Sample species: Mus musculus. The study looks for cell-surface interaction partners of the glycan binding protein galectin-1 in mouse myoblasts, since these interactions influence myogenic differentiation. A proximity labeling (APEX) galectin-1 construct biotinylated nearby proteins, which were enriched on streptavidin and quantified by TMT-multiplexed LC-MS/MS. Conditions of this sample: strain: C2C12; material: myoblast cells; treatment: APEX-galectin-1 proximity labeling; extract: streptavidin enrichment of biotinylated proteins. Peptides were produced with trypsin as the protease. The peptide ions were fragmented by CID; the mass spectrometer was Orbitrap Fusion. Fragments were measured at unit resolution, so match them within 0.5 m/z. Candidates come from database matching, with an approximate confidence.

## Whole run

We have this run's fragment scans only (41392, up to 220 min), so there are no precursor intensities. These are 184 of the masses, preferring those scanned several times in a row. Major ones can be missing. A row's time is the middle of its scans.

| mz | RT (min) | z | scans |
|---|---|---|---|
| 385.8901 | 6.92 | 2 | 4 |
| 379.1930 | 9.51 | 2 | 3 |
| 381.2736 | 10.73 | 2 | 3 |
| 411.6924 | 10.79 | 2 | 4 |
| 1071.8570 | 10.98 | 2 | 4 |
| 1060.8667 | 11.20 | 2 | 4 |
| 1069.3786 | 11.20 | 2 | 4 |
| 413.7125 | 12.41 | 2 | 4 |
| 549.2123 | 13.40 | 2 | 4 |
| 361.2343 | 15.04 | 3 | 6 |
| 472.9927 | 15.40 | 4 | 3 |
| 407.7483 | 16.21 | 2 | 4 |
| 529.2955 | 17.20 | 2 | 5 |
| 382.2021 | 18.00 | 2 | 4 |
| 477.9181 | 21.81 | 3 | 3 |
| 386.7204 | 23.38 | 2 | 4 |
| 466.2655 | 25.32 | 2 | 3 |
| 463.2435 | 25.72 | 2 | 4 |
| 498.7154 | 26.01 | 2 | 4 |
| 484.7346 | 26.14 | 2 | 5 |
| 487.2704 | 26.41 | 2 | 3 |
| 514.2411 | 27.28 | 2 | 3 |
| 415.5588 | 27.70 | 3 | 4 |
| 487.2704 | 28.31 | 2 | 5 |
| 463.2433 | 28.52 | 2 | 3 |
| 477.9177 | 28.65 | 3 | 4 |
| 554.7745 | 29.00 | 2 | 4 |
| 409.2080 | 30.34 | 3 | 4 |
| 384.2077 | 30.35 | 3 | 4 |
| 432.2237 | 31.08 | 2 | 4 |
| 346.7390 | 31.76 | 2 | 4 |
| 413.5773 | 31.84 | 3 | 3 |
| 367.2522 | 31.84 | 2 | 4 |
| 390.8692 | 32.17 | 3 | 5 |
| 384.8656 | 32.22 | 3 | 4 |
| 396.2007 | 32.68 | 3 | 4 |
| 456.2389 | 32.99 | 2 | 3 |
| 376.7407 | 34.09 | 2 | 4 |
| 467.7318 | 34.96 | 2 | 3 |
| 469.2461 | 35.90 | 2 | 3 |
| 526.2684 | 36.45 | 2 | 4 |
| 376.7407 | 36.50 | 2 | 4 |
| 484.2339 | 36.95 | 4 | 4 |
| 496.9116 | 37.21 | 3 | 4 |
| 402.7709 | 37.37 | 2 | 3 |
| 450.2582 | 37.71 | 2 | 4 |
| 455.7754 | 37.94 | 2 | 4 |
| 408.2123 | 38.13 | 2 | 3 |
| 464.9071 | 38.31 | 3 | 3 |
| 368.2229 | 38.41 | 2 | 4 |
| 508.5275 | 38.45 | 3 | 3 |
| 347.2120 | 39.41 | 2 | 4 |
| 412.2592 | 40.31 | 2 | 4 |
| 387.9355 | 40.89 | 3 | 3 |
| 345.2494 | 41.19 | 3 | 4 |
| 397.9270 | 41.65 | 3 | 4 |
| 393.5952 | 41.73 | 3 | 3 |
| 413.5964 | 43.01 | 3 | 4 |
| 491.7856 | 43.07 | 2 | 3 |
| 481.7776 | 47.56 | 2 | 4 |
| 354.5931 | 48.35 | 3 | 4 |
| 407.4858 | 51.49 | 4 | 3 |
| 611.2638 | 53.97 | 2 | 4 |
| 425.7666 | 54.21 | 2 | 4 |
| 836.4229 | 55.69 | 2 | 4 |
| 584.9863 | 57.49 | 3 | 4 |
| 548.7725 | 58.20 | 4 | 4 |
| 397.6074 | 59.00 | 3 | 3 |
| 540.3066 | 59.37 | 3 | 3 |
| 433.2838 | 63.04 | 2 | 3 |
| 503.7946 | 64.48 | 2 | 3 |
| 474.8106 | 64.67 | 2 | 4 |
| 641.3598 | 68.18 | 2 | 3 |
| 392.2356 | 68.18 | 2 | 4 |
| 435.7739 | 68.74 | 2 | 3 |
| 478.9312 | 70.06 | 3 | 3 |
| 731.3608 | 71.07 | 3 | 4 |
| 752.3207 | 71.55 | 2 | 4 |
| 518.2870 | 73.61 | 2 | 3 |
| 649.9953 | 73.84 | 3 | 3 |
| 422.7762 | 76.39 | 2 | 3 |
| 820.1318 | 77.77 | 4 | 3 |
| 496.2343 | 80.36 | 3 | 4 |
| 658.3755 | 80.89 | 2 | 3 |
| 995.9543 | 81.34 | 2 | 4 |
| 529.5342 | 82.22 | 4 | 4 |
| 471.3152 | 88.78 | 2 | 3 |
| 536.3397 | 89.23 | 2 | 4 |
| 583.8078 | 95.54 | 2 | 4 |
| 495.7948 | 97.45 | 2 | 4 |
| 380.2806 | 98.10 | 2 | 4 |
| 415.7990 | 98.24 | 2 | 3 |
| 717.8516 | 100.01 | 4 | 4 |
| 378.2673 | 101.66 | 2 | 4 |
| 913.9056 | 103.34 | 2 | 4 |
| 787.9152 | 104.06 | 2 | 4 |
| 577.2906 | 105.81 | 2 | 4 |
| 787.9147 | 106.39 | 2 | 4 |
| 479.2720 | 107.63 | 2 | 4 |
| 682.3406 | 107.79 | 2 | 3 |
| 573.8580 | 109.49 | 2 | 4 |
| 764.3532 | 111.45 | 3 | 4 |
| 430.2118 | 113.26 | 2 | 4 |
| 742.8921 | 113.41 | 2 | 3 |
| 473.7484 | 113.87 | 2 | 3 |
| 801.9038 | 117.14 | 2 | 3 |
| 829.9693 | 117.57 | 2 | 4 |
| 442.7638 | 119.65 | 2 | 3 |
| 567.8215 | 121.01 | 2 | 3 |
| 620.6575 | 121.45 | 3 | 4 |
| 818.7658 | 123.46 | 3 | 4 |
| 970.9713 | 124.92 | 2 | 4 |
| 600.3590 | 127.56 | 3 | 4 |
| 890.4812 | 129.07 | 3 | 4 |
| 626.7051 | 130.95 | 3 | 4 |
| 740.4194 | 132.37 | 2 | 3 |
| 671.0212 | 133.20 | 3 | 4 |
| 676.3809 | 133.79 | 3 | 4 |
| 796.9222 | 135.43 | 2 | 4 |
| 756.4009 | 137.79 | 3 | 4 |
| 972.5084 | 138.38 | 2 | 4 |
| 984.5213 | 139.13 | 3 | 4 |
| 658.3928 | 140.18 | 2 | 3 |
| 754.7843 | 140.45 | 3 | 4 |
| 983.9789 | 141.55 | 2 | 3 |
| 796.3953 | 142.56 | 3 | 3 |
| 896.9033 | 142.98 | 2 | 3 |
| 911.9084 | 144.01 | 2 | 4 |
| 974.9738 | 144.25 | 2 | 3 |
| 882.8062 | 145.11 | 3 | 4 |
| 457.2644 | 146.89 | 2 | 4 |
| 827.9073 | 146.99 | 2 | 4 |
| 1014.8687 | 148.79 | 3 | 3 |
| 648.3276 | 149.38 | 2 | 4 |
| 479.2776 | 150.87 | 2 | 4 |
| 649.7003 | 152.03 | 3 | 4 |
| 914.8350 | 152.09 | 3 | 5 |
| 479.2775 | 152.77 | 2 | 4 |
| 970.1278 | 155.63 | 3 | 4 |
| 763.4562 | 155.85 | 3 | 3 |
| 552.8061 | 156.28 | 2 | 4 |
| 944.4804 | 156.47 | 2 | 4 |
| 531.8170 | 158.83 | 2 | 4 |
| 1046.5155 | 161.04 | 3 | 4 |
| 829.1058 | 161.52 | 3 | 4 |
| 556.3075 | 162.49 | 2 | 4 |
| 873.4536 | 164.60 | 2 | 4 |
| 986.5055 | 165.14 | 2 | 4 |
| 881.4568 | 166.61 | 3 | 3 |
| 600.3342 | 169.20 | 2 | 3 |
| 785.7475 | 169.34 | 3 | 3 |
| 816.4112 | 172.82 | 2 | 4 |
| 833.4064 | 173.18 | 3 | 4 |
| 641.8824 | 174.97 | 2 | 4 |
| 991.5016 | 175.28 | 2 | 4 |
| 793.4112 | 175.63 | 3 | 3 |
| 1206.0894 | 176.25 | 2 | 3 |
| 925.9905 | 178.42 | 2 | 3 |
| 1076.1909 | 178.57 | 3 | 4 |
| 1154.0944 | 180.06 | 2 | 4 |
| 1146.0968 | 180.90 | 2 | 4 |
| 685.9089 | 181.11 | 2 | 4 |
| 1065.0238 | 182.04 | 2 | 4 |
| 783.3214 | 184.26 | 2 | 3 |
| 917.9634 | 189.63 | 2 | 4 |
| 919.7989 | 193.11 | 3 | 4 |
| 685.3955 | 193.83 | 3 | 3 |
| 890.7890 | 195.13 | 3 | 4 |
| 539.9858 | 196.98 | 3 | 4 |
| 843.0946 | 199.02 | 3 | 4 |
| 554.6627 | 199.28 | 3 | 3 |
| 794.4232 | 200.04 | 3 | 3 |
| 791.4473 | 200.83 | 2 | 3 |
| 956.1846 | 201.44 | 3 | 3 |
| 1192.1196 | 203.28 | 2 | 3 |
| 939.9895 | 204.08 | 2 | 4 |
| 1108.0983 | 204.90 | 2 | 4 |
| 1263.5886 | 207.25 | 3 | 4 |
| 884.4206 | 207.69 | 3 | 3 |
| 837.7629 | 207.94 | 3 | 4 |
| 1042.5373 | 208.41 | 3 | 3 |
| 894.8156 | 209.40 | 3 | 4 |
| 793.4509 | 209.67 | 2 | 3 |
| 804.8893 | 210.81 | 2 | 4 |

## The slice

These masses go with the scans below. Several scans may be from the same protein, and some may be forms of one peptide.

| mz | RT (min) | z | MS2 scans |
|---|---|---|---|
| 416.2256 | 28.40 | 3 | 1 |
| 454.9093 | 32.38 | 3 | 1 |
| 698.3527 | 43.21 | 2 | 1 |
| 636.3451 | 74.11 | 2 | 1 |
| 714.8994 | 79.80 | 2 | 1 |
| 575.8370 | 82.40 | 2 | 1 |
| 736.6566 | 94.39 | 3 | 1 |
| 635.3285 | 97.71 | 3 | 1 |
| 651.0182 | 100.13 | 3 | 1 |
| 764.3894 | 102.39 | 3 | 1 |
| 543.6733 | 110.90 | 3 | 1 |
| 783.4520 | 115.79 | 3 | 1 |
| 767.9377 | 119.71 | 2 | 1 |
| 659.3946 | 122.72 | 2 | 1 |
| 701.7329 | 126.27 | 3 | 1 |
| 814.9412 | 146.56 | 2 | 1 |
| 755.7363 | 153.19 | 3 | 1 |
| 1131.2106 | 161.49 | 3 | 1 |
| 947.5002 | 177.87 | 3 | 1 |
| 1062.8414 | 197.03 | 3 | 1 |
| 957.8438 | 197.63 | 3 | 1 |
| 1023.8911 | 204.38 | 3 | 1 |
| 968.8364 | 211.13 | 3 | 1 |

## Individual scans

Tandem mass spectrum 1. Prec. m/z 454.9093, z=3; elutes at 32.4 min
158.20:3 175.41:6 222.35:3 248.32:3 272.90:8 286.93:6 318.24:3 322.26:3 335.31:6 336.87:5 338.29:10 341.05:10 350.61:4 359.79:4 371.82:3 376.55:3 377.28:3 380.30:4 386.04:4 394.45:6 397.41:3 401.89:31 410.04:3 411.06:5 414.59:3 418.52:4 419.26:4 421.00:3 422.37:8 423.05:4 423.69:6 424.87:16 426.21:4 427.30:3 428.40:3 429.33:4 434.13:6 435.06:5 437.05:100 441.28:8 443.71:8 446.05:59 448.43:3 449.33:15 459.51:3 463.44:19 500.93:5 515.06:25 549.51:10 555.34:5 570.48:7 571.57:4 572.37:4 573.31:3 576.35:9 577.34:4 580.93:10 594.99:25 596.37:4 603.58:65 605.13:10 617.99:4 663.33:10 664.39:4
Putative peptide: (+229.16)-GREQSLQC(+57.02)R (confidence 99%)
Assigned peaks: 175.41 y1 +R | 335.31 y2 +C(+57.02) | 463.44 y3 +Q | 576.35 y4 +L | 663.33 y5 +S | 515.06 b7²⁺ | 594.99 b8²⁺ +C(+57.02) | 449.33 parent-H2O³⁺ | 577.34 y4 iso1 | 664.39 y5 iso1

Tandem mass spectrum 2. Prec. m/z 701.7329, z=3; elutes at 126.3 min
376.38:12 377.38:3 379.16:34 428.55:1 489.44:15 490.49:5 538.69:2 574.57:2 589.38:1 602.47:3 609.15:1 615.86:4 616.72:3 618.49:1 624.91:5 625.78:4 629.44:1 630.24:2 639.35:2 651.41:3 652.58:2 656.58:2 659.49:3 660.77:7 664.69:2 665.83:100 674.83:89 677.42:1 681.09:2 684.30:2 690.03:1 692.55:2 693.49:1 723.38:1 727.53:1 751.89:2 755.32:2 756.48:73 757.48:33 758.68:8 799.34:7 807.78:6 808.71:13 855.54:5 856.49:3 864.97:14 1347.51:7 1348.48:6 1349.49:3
Putative peptide: ARPGEITGYMATVPGLLK(+229.16) (confidence 99%)
Assigned peaks: 376.38 y1 +K(+229.16) | 489.44 y2 +L | 602.47 y3 +L | 659.49 y4 +G | 756.48 y5 +P | 379.16 y5²⁺ | 574.57 b11²⁺ | 624.91 b12²⁺ +T | 1347.51 b13 +V | 674.83 b13²⁺ | 615.86 b12-H2O²⁺ | 665.83 b13-H2O²⁺ or b13-NH3²⁺ | 377.38 y1 iso1 | 490.49 y2 iso1 | 757.48 y5 iso1 | 1348.48 b13 iso1

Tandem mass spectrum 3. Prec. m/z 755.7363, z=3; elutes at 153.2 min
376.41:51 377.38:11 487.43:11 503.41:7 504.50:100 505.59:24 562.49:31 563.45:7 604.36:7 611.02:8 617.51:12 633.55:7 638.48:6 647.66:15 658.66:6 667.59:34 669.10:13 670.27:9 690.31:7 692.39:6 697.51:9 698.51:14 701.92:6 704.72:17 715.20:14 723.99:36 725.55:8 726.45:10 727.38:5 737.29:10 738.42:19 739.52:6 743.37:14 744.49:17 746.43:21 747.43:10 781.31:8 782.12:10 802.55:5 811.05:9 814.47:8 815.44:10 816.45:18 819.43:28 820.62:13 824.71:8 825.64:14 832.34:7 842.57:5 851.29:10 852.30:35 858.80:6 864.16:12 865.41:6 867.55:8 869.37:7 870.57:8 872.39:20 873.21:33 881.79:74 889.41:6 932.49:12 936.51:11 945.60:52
Putative peptide: SYRDDIDLQNLIDSLQK(+229.16) (confidence 99%)
Assigned peaks: 376.41 y1 +K(+229.16) | 504.50 y2 +Q | 617.51 y3 +L | 704.72 y4 +S | 819.43 y5 +D | 932.49 y6 +I | 815.44 y12²⁺ | 611.02 b10²⁺ | 667.59 b11²⁺ +L | 723.99 b12²⁺ +I | 881.79 b15²⁺ +DSL | 945.60 b16²⁺ +Q | 487.43 y2-NH3 | 802.55 y5-NH3 | 715.20 b12-H2O²⁺ | 377.38 y1 iso1 | 505.59 y2 iso1 | 820.62 y5 iso1

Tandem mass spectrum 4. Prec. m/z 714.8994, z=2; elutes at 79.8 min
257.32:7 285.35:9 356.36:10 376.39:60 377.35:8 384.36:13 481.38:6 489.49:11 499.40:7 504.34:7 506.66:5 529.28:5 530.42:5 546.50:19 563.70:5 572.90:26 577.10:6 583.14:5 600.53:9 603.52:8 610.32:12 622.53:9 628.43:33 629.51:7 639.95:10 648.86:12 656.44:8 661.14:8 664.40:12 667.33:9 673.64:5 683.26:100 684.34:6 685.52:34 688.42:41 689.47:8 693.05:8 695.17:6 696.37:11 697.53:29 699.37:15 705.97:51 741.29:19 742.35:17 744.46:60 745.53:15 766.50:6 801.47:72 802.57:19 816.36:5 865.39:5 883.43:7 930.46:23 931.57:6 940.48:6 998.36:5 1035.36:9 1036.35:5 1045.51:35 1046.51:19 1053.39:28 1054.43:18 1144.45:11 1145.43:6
Putative peptide: GGAVVDEGPTGIK(+229.16) (confidence 99%)
Assigned peaks: 376.39 y1 +K(+229.16) | 489.49 y2 +I | 546.50 y3 +G | 744.46 y5 +PT | 801.47 y6 +G | 930.46 y7 +E | 1045.51 y8 +D | 1144.45 y9 +V | 572.90 y9²⁺ | 622.53 y10²⁺ +V | 285.35 b4 | 384.36 b5 +V | 499.40 b6 +D | 628.43 b7 +E | 685.52 b8 +G | 883.43 b10 +PT | 940.48 b11 +G | 1053.39 b12 +I | 529.28 y3-NH3 | 481.38 b6-H2O | 610.32 b7-H2O | 667.33 b8-H2O | 865.39 b10-H2O | 257.32 a4 | 356.36 a5 | 705.97 parent-H2O²⁺ | 377.35 y1 iso1 | 745.53 y5 iso1 | 802.57 y6 iso1 | 931.57 y7 iso1 | 1046.51 y8 iso1 | 1054.43 b12 iso1 | 1145.43 y9 iso1

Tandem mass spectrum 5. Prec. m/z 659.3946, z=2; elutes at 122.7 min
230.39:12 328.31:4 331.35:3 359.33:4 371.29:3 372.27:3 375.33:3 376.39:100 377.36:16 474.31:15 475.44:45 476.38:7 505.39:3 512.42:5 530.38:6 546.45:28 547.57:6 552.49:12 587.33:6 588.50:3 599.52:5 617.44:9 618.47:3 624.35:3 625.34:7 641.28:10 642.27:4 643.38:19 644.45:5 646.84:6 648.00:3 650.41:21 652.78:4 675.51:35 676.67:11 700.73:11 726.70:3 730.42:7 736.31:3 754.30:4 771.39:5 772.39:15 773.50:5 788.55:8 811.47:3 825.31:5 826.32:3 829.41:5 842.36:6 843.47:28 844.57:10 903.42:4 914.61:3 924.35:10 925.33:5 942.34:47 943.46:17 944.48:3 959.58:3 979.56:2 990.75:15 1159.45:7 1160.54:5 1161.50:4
Putative peptide: TLISDIEAVK(+229.16) (confidence 99%)
Assigned peaks: 376.39 y1 +K(+229.16) | 475.44 y2 +V | 546.45 y3 +A | 675.51 y4 +E | 788.55 y5 +I | 990.75 y7 +SD | 552.49 y8²⁺ +I | 328.31 b3 +TLI | 530.38 b5 +SD | 643.38 b6 +I | 772.39 b7 +E | 843.47 b8 +A | 359.33 y1-NH3 | 512.42 b5-H2O | 625.34 b6-H2O | 914.61 a9 | 650.41 parent-H2O²⁺ | 377.36 y1 iso1 | 476.38 y2 iso1 | 547.57 y3 iso1 | 644.45 b6 iso1 | 676.67 y4 iso1 | 773.50 b7 iso1 | 844.57 b8 iso1

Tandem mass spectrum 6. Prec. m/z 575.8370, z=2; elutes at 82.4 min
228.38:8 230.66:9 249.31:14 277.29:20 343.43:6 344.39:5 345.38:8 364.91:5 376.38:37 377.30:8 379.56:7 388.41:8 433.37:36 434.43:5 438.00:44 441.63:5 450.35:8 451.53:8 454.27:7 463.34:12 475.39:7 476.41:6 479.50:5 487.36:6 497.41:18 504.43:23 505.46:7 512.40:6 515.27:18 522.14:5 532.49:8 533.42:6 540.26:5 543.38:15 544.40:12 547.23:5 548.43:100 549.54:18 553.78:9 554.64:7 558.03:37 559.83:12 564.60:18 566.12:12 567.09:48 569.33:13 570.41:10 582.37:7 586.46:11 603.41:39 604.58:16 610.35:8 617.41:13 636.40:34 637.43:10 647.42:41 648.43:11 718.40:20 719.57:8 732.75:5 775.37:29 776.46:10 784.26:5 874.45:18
Putative peptide: YIVQVDGK(+229.16) (confidence 99%)
Assigned peaks: 433.37 y2 +GK(+229.16) | 548.43 y3 +D | 647.42 y4 +V | 388.41 y5²⁺ +Q | 874.45 y6 +V | 438.00 y6²⁺ | 277.29 b2 +YI | 504.43 b4 +VQ | 603.41 b5 +V | 718.40 b6 +D | 487.36 b4-NH3 | 586.46 b5-NH3 | 249.31 a2 | 376.38 y1 or b3 | 775.37 b7 or y5 | 567.09 parent-H2O²⁺ | 434.43 y2 iso1 | 505.46 b4 iso1 | 549.54 y3 iso1 | 604.58 b5 iso1 | 648.43 y4 iso1 | 719.57 b6 iso1

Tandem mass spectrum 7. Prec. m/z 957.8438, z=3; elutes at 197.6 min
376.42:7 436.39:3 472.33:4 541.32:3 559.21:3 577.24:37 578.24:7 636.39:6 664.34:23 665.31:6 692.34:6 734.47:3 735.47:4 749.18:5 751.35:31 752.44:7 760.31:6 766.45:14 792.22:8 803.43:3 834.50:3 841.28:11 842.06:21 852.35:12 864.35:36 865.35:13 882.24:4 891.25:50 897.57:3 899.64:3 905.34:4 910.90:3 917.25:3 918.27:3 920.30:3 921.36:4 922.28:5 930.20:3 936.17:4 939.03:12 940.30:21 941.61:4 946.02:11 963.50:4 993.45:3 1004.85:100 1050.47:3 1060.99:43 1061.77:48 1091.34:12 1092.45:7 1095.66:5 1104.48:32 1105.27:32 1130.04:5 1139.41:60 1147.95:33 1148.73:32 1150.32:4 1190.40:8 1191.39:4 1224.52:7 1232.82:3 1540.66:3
Putative peptide: (+229.16)-VLEDALAAIGREDVVQVLSSPAESSS (confidence 90%)
Assigned peaks: 577.24 y6 | 664.34 y7 +S | 751.35 y8 +S | 864.35 y9 +L | 963.50 y10 +V | 1091.34 y11 +Q | 1190.40 y12 +V | 941.61 b7 | 734.47 b12²⁺ | 792.22 b13²⁺ +D | 841.28 b14²⁺ +V | 891.25 b15²⁺ +V | 1004.85 b17²⁺ +QV | 1060.99 b18²⁺ +L | 1104.48 b19²⁺ +S | 1147.95 b20²⁺ +S | 559.21 y6-H2O | 852.35 b6-H2O | 946.02 b16-H2O²⁺ | 1139.41 b20-H2O²⁺ | 578.24 y6 iso1 | 665.31 y7 iso1 | 752.44 y8 iso1 | 865.35 y9 iso1 | 1092.45 y11 iso1 | 1191.39 y12 iso1

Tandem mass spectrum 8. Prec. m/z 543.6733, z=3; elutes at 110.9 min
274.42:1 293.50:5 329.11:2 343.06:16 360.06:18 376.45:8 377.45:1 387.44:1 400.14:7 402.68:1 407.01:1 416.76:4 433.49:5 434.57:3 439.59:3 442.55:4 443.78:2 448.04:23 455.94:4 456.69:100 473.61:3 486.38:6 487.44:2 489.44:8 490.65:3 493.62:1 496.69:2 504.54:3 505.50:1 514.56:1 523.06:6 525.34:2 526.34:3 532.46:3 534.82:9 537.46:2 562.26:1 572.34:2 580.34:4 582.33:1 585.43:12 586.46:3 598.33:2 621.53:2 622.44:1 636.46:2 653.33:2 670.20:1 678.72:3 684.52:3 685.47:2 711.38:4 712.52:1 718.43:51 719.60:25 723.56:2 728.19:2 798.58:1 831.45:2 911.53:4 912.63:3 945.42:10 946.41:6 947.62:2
Putative peptide: K(+229.16)QVVNIPSFIVR (confidence 98%)
Assigned peaks: 621.53 y5 | 718.43 y6 +P | 360.06 y6²⁺ | 831.45 y7 +I | 945.42 y8 +N | 523.06 y9²⁺ +V | 486.38 b2 +K(+229.16)Q | 585.43 b3 +V | 684.52 b4 +V | 343.06 b4²⁺ | 911.53 b6 +NI | 456.69 b6²⁺ | 728.19 b11²⁺ | 487.44 b2 iso1 | 586.46 b3 iso1 | 685.47 b4 iso1 | 719.60 y6 iso1 | 912.63 b6 iso1 | 946.41 y8 iso1

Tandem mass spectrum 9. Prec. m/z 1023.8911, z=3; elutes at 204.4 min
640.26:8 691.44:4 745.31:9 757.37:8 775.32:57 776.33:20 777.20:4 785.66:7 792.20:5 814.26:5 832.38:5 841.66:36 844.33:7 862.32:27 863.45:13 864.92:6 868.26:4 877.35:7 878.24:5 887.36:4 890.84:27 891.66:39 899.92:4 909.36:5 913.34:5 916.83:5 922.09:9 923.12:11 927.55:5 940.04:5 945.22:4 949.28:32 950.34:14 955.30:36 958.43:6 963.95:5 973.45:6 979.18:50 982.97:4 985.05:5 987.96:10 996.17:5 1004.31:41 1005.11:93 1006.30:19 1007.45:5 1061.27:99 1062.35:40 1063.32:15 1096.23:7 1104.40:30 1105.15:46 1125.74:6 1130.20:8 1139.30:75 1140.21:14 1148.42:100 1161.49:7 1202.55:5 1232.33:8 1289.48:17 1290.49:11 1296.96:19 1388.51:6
Against scan 7, this peptide measures about 198.14 Da heavier. The peaks in common include scan 7's b14²⁺, b15²⁺, b18²⁺ and b19²⁺. Moved by the same mass: scan 7's y6 to 775.32 (y8 here), y7 to 862.32 (y9 here), y8 to 949.28 (y10 here), y9 to 1062.35 (y11 here), y10 to 1161.49 (y12 here).
Putative peptide: (+229.16)-VLEDALAAIGREDVVQVLSSPAESSSVV (confidence 90%)
Assigned peaks: 775.32 y8 | 862.32 y9 +S | 949.28 y10 +S | 1062.35 y11 +L | 1161.49 y12 +V | 1289.48 y13 +Q | 1388.51 y14 +V | 757.37 b5 | 841.66 b14²⁺ | 890.84 b15²⁺ +V | 955.30 b16²⁺ +Q | 1004.31 b17²⁺ +V | 1061.27 b18²⁺ +L | 1104.40 b19²⁺ +S | 1296.96 b23²⁺ | 844.33 y9-H2O | 776.33 y8 iso1 | 863.45 y9 iso1 | 950.34 y10 iso1 | 1063.32 y11 iso1 | 1290.49 y13 iso1

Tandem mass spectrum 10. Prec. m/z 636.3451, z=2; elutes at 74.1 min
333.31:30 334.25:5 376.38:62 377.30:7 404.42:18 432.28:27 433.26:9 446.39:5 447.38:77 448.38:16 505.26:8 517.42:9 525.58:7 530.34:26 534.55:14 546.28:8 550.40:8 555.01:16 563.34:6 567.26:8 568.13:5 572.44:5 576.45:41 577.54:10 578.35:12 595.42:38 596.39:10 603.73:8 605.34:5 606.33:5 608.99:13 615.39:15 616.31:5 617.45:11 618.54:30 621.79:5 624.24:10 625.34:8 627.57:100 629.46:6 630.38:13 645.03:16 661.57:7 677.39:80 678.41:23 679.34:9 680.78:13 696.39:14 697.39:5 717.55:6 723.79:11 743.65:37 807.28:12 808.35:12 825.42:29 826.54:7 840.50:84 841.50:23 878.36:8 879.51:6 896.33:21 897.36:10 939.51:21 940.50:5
Putative peptide: FGQVYTEAK(+229.16) (confidence 99%)
Assigned peaks: 376.38 y1 +K(+229.16) | 447.38 y2 +A | 576.45 y3 +E | 677.39 y4 +T | 840.50 y5 +Y | 939.51 y6 +V | 534.55 y7²⁺ +Q | 333.31 b3 +FGQ | 432.28 b4 +V | 595.42 b5 +Y | 696.39 b6 +T | 825.42 b7 +E | 896.33 b8 +A | 578.35 b5-NH3 | 878.36 b8-H2O | 627.57 parent-H2O²⁺ | 377.30 y1 iso1 | 433.26 b4 iso1 | 448.38 y2 iso1 | 577.54 y3 iso1 | 596.39 b5 iso1 | 697.39 b6 iso1 | 826.54 b7 iso1 | 841.50 y5 iso1 | 897.36 b8 iso1 | 940.50 y6 iso1

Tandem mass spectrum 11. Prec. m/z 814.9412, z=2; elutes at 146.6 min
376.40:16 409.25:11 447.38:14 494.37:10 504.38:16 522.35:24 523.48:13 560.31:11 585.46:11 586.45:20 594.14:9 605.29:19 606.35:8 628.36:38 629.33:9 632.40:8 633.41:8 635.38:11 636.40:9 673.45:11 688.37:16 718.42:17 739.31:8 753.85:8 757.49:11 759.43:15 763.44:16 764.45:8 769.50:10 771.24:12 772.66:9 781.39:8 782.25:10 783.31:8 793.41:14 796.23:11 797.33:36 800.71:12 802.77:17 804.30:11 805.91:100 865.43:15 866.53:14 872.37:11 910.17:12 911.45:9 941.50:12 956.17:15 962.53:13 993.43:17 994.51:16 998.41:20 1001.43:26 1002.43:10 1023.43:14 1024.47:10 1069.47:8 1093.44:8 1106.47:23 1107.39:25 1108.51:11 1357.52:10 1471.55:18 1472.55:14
Putative peptide: (+229.16)-GC(+57.02)IQALEGWLPR (confidence 99%)
Assigned peaks: 628.36 y5 | 757.49 y6 +E | 941.50 y8 +AL | 1069.47 y9 +Q | 560.31 b3 +(+229.16)-GC(+57.02)I | 688.37 b4 +Q | 759.43 b5 +A | 872.37 b6 +L | 1001.43 b7 +E | 805.91 parent-H2O²⁺ | 629.33 y5 iso1 | 1002.43 b7 iso1

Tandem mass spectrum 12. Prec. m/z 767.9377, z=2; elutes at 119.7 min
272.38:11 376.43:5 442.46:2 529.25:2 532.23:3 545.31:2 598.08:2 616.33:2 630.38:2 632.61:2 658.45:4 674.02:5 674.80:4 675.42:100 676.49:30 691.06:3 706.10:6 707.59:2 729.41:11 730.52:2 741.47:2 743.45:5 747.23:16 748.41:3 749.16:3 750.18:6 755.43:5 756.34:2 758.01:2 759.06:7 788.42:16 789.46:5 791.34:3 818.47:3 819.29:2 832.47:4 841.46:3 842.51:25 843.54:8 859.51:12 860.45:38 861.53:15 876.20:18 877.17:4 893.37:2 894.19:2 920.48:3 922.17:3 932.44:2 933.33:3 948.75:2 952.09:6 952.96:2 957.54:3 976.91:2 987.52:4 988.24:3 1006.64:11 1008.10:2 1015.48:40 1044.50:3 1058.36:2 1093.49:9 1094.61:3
Putative peptide: VTAGISFAIPSDK(+229.16) (confidence 99%)
Assigned peaks: 376.43 y1 +K(+229.16) | 675.42 y4 +PSD | 788.42 y5 +I | 859.51 y6 +A | 1006.64 y7 +F | 1093.49 y8 +S | 272.38 b3 +VTA | 442.46 b5 +GI | 529.25 b6 +S | 747.23 b8 +FA | 860.45 b9 +I | 957.54 b10 +P | 1044.50 b11 +S | 841.46 y6-H2O | 729.41 b8-H2O | 842.51 b9-H2O or y6-NH3 | 730.52 b8-H2O iso1 | 748.41 b8 iso1 | 789.46 y5 iso1 | 861.53 b9 iso1 | 1094.61 y8 iso1

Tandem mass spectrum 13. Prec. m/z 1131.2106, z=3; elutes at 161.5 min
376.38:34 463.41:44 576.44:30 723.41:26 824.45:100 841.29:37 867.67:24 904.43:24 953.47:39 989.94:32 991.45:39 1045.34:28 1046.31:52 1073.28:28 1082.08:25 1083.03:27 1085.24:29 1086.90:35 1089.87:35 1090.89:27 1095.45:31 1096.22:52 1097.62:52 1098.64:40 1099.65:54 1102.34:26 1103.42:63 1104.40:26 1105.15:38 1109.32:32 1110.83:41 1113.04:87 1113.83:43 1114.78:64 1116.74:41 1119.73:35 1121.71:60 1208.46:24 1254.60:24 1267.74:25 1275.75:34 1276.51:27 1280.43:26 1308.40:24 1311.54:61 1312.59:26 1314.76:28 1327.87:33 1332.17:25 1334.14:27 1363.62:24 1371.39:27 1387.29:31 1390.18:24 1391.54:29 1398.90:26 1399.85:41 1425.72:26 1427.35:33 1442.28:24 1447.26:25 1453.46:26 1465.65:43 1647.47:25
Putative peptide: TLGYQYDPEQLDLAENMVSQNDGSFISK(+229.16) (confidence 90%)
Assigned peaks: 376.38 y1 +K(+229.16) | 463.41 y2 +S | 576.44 y3 +I | 723.41 y4 +F | 867.67 y6 +GS | 1096.22 y8 +ND | 1311.54 y10 +SQ | 1334.14 y22²⁺ | 841.29 b7 | 1308.40 b11 | 991.45 b17²⁺ | 1465.65 b26²⁺ | 1280.43 a11 | 1312.59 y10 iso1

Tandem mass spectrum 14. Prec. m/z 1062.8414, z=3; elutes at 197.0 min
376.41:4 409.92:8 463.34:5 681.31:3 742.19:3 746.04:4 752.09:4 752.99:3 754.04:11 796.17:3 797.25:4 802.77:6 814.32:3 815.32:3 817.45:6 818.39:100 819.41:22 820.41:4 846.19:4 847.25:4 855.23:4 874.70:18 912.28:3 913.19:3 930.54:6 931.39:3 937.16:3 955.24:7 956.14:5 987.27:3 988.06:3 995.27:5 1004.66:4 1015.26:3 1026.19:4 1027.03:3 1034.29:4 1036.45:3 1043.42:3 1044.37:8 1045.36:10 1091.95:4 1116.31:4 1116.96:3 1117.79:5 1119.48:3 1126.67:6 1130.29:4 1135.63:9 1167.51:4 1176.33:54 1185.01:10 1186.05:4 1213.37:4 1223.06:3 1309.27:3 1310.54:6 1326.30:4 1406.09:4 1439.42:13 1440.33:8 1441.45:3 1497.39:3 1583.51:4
Putative peptide: unassigned

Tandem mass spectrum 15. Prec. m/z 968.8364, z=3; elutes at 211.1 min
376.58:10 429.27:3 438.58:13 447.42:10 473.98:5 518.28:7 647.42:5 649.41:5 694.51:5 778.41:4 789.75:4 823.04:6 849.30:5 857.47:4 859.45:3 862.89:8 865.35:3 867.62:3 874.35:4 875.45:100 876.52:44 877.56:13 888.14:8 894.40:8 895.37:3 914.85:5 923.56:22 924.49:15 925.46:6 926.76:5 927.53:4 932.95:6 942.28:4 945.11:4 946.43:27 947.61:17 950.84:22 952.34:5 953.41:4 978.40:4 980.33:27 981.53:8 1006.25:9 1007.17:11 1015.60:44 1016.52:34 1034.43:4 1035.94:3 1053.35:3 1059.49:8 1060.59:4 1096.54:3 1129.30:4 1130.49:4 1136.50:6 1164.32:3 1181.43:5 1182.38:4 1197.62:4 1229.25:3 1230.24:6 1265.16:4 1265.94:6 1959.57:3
Putative peptide: TSLYLASSASAEFFADIALAPMEAAK(+229.16) (confidence 99%)
Assigned peaks: 447.42 y2 +AK(+229.16) | 518.28 y3 +A | 647.42 y4 +E | 778.41 y5 +M | 875.45 y6 +P | 946.43 y7 +A | 473.98 y7²⁺ | 1059.49 y8 +L | 1130.49 y9 +A | 862.89 y14²⁺ | 1006.25 y17²⁺ +SAE | 1164.32 y21²⁺ | 649.41 b6 | 894.40 b9 +SSA | 1181.43 b12 +SAE | 888.14 b17²⁺ | 923.56 b18²⁺ +A | 980.33 b19²⁺ +L | 1015.60 b20²⁺ +A | 1265.16 b25²⁺ | 857.47 y6-H2O | 1034.43 b11-H2O | 876.52 y6 iso1 | 895.37 b9 iso1 | 947.61 y7 iso1 | 1060.59 y8 iso1 | 1182.38 b12 iso1

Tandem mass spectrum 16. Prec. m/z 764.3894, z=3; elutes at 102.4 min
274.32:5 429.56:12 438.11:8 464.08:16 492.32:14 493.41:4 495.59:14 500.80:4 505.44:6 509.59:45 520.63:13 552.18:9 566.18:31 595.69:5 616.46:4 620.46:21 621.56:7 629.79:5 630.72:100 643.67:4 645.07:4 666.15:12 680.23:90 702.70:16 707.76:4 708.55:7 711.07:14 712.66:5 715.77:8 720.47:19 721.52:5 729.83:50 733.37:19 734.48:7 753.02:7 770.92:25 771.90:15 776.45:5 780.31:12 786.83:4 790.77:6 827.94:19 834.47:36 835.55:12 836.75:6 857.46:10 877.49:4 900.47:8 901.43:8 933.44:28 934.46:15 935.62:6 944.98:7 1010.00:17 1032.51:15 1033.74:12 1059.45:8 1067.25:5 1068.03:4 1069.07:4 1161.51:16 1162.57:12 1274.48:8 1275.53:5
Putative peptide: (+229.16)-YPTEHC(+57.02)IEVVTLQSTER (confidence 99%)
Assigned peaks: 492.32 y4 | 620.46 y5 +Q | 733.37 y6 +L | 834.47 y7 +T | 933.44 y8 +V | 1032.51 y9 +V | 1161.51 y10 +E | 720.47 b4 | 857.46 b5 +H | 429.56 b5²⁺ | 509.59 b6²⁺ +C(+57.02) | 566.18 b7²⁺ +I | 630.72 b8²⁺ +E | 680.23 b9²⁺ +V | 729.83 b10²⁺ +V | 780.31 b11²⁺ +T | 900.47 b13²⁺ +LQ | 1059.45 b16²⁺ +STE | 770.92 b11-H2O²⁺ | 493.41 y4 iso1 | 621.56 y5 iso1 | 721.52 b4 iso1 | 734.48 y6 iso1 | 835.55 y7 iso1 | 934.46 y8 iso1 | 1162.57 y10 iso1

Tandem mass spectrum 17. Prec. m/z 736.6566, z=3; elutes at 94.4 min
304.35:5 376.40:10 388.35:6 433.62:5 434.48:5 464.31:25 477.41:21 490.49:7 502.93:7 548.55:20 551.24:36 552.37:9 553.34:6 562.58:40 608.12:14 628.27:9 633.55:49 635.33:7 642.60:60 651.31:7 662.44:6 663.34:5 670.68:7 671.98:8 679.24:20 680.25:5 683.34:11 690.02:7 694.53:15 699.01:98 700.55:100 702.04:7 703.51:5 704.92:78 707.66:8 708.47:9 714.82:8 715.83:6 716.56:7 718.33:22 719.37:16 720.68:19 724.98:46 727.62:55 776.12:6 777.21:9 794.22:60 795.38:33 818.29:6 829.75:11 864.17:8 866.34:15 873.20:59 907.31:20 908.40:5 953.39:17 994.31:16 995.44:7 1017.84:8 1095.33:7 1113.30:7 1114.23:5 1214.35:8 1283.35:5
Putative peptide: (+229.16)-YLEC(+57.02)ASC(+57.02)TSLDQSC(+57.02)ER (confidence 99%)
Assigned peaks: 464.31 y3 +C(+57.02)ER | 551.24 y4 +S | 679.24 y5 +Q | 794.22 y6 +D | 907.31 y7 +L | 994.31 y8 +S | 548.55 y9²⁺ +T | 628.27 y10²⁺ +C(+57.02) | 671.98 y11²⁺ +S | 635.33 b3 +(+229.16)-YLE | 866.34 b5 +C(+57.02)A | 953.39 b6 +S | 477.41 b6²⁺ | 1113.30 b7 +C(+57.02) | 1214.35 b8 +T | 608.12 b8²⁺ | 651.31 b9²⁺ +S | 829.75 b12²⁺ +LDQ | 873.20 b13²⁺ +S | 777.21 y6-NH3 | 699.01 b10-H2O²⁺ | 552.37 y4 iso1 | 680.25 y5 iso1 | 995.44 y8 iso1 | 1114.23 b7 iso1

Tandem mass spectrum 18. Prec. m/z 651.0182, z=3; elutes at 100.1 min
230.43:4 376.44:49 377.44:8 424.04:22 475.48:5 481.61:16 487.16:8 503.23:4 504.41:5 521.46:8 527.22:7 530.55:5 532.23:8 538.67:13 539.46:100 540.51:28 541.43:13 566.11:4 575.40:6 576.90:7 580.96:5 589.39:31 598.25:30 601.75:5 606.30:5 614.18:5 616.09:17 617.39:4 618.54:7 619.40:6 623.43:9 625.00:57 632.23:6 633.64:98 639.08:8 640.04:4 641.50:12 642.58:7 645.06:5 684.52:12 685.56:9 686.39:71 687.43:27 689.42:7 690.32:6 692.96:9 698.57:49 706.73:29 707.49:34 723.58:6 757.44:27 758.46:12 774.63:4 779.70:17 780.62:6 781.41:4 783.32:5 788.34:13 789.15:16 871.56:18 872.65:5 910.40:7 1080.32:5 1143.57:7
Putative peptide: MYK(+229.16)EEGLNAFYK(+229.16) (confidence 99%)
Assigned peaks: 376.44 y1 +K(+229.16) | 539.46 y2 +Y | 686.39 y3 +F | 757.44 y4 +A | 871.56 y5 +N | 598.25 b8²⁺ | 633.64 b9²⁺ +A | 706.73 b10²⁺ +F | 788.34 b11²⁺ +Y | 641.50 y9-H2O²⁺ | 779.70 b11-H2O²⁺ | 532.23 b7-H2O²⁺ or b7-NH3²⁺ | 377.44 y1 iso1 | 540.51 y2 iso1 | 687.43 y3 iso1 | 758.46 y4 iso1 | 872.65 y5 iso1

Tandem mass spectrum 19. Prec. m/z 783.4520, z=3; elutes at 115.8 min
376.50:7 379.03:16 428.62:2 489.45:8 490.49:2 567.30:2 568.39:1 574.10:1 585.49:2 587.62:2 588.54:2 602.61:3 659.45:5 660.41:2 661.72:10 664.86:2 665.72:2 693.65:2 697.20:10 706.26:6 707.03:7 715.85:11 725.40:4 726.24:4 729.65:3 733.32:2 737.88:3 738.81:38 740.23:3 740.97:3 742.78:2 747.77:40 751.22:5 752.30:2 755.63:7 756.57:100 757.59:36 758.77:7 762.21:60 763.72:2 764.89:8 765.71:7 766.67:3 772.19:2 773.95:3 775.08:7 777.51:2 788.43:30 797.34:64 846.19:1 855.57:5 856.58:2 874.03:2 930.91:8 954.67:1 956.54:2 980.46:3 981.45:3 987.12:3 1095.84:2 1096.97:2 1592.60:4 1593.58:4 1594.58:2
Relative to scan 2, this peptide measures about 245.16 Da heavier. Shared peaks include scan 2's y1, y2, y3, y4, y5 and y5²⁺. Moved by the same mass, divided by the ion's charge: scan 2's b11²⁺ to 697.20, b12²⁺ to 747.77, b13²⁺ to 797.34.
Putative peptide: (+229.16)-ARPGEITGYM(+15.99)ATVPGLLK(+229.16) (confidence 99%)
Assigned peaks: 376.50 y1 +K(+229.16) | 489.45 y2 +L | 602.61 y3 +L | 659.45 y4 +G | 756.57 y5 +P | 379.03 y5²⁺ | 855.57 y6 +V | 956.54 y7 +T | 661.72 b10²⁺ | 697.20 b11²⁺ +A | 747.77 b12²⁺ +T | 797.34 b13²⁺ +V | 987.12 b17²⁺ | 585.49 y3-NH3 | 490.49 y2 iso1 | 660.41 y4 iso1 | 757.59 y5 iso1 | 856.58 y6 iso1

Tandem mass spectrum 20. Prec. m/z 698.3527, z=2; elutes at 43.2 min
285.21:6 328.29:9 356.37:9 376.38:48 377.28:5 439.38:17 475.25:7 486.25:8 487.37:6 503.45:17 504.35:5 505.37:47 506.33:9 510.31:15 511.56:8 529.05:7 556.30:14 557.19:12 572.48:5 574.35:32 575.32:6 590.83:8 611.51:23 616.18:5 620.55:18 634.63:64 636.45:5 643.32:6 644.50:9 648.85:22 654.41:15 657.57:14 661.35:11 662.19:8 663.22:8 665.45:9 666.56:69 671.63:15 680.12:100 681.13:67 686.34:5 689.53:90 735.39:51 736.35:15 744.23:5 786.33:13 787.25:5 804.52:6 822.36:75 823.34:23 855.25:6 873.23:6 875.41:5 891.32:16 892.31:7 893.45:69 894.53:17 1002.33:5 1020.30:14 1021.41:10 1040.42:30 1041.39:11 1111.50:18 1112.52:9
Putative peptide: VGQAM(+15.99)ASTEEK(+229.16) (confidence 99%)
Assigned peaks: 376.38 y1 +K(+229.16) | 505.37 y2 +E | 634.63 y3 +E | 735.39 y4 +T | 822.36 y5 +S | 893.45 y6 +A | 1040.42 y7 +M(+15.99) | 1111.50 y8 +A | 620.55 y9²⁺ +Q | 648.85 y10²⁺ +G | 285.21 b3 +VGQ | 356.37 b4 +A | 503.45 b5 +M(+15.99) | 574.35 b6 +A | 661.35 b7 +S | 891.32 b9 +TE | 1020.30 b10 +E | 804.52 y5-H2O | 875.41 y6-H2O | 486.25 b5-NH3 | 643.32 b7-H2O | 744.23 b8-H2O | 873.23 b9-H2O | 1002.33 b10-H2O | 328.29 a4 | 475.25 a5 | 556.30 b6-H2O or y8²⁺ | 689.53 parent-H2O²⁺ | 377.28 y1 iso1 | 504.35 b5 iso1 | 506.33 y2 iso1 | 575.32 b6 iso1 | 736.35 y4 iso1 | 823.34 y5 iso1 | 892.31 b9 iso1 | 894.53 y6 iso1 | 1021.41 b10 iso1 | 1041.39 y7 iso1 | 1112.52 y8 iso1

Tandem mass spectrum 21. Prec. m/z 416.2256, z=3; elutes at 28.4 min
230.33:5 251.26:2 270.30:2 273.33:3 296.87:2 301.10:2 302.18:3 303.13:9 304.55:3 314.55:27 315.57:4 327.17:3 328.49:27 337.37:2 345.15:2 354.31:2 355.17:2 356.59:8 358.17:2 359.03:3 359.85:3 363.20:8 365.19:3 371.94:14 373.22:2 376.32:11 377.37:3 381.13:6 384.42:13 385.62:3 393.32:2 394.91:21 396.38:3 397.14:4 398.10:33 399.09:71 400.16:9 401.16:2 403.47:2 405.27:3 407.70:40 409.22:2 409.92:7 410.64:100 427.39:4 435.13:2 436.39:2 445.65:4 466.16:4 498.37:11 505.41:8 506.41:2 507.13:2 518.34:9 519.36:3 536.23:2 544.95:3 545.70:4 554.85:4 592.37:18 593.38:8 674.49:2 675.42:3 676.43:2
Putative peptide: (+229.16)-GC(+57.02)AHSEK(+229.16) (confidence 90%)
Assigned peaks: 376.32 y1 +K(+229.16) | 505.41 y2 +E | 592.37 y3 +S | 518.34 b3 +(+229.16)-GC(+57.02)A | 328.49 b4²⁺ +H | 371.94 b5²⁺ +S | 410.64 parent-H2O³⁺ | 377.37 y1 iso1 | 506.41 y2 iso1 | 519.36 b3 iso1 | 593.38 y3 iso1

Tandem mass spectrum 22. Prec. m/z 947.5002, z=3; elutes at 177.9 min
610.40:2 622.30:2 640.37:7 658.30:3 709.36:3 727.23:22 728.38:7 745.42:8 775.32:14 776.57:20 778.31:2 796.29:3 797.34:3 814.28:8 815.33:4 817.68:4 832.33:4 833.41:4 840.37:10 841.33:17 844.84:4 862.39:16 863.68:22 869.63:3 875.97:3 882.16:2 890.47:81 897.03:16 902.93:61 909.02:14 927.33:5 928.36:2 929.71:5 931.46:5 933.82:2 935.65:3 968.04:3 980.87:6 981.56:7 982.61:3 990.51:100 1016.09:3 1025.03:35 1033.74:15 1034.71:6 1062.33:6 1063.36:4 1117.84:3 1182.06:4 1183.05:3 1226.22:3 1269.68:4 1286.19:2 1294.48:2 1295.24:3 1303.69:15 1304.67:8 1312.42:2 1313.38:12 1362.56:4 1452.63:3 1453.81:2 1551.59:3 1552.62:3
Compared with scan 9, the neutral mass is about 229.17 Da lighter. The peaks in common include that scan's y8, y9 and y11. Moved by the same mass, divided by the ion's charge: that scan's b14²⁺ to 727.23, b15²⁺ to 776.57, b16²⁺ to 840.37, b23²⁺ to 1182.06.
Putative peptide: VLEDALAAIGREDVVQVLSSPAESSSVV (confidence 90%)
Assigned peaks: 775.32 y8 | 862.39 y9 +S | 1062.33 y11 +LS | 1452.63 b14 | 727.23 b14²⁺ | 776.57 b15²⁺ +V | 840.37 b16²⁺ +Q | 890.47 b17²⁺ +V | 990.51 b19²⁺ +LS | 1033.74 b20²⁺ +S | 1182.06 b23²⁺ +PAE | 931.46 y10-H2O | 1303.69 b26-H2O²⁺ | 1025.03 b20-H2O²⁺ or b20-NH3²⁺ | 1063.36 y11 iso1 | 1453.81 b14 iso1

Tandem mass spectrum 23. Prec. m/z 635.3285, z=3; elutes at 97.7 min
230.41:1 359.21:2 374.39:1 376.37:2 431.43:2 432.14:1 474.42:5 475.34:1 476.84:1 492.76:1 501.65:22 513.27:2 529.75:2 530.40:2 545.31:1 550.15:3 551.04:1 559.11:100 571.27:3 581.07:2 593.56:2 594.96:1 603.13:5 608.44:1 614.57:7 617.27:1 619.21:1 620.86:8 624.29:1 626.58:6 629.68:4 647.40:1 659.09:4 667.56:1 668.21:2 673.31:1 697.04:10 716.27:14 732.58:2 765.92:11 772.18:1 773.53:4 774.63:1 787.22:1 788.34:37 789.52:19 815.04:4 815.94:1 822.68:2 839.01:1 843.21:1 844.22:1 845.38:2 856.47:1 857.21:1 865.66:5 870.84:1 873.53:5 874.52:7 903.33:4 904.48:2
Putative peptide: (+229.16)-EWQDDRELEVVTR (confidence 99%)
Assigned peaks: 474.42 y4 | 603.13 y5 +E | 716.27 y6 +L | 845.38 y7 +E | 501.65 y8²⁺ +R | 559.11 y9²⁺ +D | 773.53 y12²⁺ +WQD | 359.21 b1 +(+229.16)-E | 788.34 b4 +WQD | 903.33 b5 +D | 530.40 b6²⁺ +R | 815.04 b11²⁺ | 865.66 b12²⁺ +T | 475.34 y4 iso1 | 789.52 b4 iso1 | 904.48 b5 iso1

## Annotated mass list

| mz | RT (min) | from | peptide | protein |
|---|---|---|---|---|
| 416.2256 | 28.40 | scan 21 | (+229.16)-GC(+57.02)AHSEK(+229.16) | Plaur |
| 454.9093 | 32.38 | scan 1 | (+229.16)-GREQSLQC(+57.02)R | Plaur |
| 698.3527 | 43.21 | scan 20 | VGQAM(+15.99)ASTEEK(+229.16) | Stt3a |
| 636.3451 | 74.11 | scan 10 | FGQVYTEAK(+229.16) | Stt3a |
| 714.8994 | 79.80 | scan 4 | GGAVVDEGPTGIK(+229.16) | Slc16a3 |
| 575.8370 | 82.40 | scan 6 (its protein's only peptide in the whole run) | YIVQVDGK(+229.16) | Mtch1 (rests on one peptide) |
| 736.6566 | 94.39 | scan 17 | (+229.16)-YLEC(+57.02)ASC(+57.02)TSLDQSC(+57.02)ER | Plaur |
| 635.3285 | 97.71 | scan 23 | (+229.16)-EWQDDRELEVVTR | Plaur |
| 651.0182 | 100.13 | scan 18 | MYK(+229.16)EEGLNAFYK(+229.16) | Slc25a3 |
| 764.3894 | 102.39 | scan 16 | (+229.16)-YPTEHC(+57.02)IEVVTLQSTER | Plaur |
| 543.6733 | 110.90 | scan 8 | K(+229.16)QVVNIPSFIVR | Rps9 |
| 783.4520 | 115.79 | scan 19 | (+229.16)-ARPGEITGYM(+15.99)ATVPGLLK(+229.16) | Myadm |
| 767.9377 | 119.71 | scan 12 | VTAGISFAIPSDK(+229.16) | Htra1 |
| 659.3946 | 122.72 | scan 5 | TLISDIEAVK(+229.16) | Tspan14 |
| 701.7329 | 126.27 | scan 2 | ARPGEITGYMATVPGLLK(+229.16) | Myadm |
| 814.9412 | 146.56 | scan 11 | (+229.16)-GC(+57.02)IQALEGWLPR | Tspan14 |
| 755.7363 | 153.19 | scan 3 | SYRDDIDLQNLIDSLQK(+229.16) | Tspan14 |
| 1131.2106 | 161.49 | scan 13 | TLGYQYDPEQLDLAENMVSQNDGSFISK(+229.16) | Nectin1 |
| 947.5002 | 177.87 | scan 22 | VLEDALAAIGREDVVQVLSSPAESSSVV | Nradd |
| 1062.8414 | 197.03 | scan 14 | unassigned | - |
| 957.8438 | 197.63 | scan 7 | (+229.16)-VLEDALAAIGREDVVQVLSSPAESSS | Nradd |
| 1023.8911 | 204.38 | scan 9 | (+229.16)-VLEDALAAIGREDVVQVLSSPAESSSVV | Nradd |
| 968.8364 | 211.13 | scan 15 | TSLYLASSASAEFFADIALAPMEAAK(+229.16) | Slc25a3 |

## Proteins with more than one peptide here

- Scans 1, 16, 17, 21 and 23: 5 peptides of Urokinase plasminogen activator surface receptor (Plaur, P35456). These scans cover residues 54-73 and 116-157 of its 327 residues.
- Scans 3, 5 and 11: 3 peptides of Tetraspanin-14 (Tspan14, Q8QZY6). These scans cover residues 133-149, 220-231 and 256-265 of its 270 residues.
- Scans 7, 9 and 22: 2 peptides of Death domain-containing membrane protein NRADD (Nradd, Q8CJ26). These scans cover residues 201-228 of its 228 residues.
- Scans 10 and 20: 2 peptides of Dolichyl-diphosphooligosaccharide--protein glycosyltransferase subunit STT3A (Stt3a, P46978). These scans cover residues 555-565 and 647-655 of its 705 residues.
- Scans 15 and 18: 2 peptides of Solute carrier family 25 member 3 (Slc25a3, Q8VEM8). These scans cover residues 157-182 and 202-213 of its 357 residues.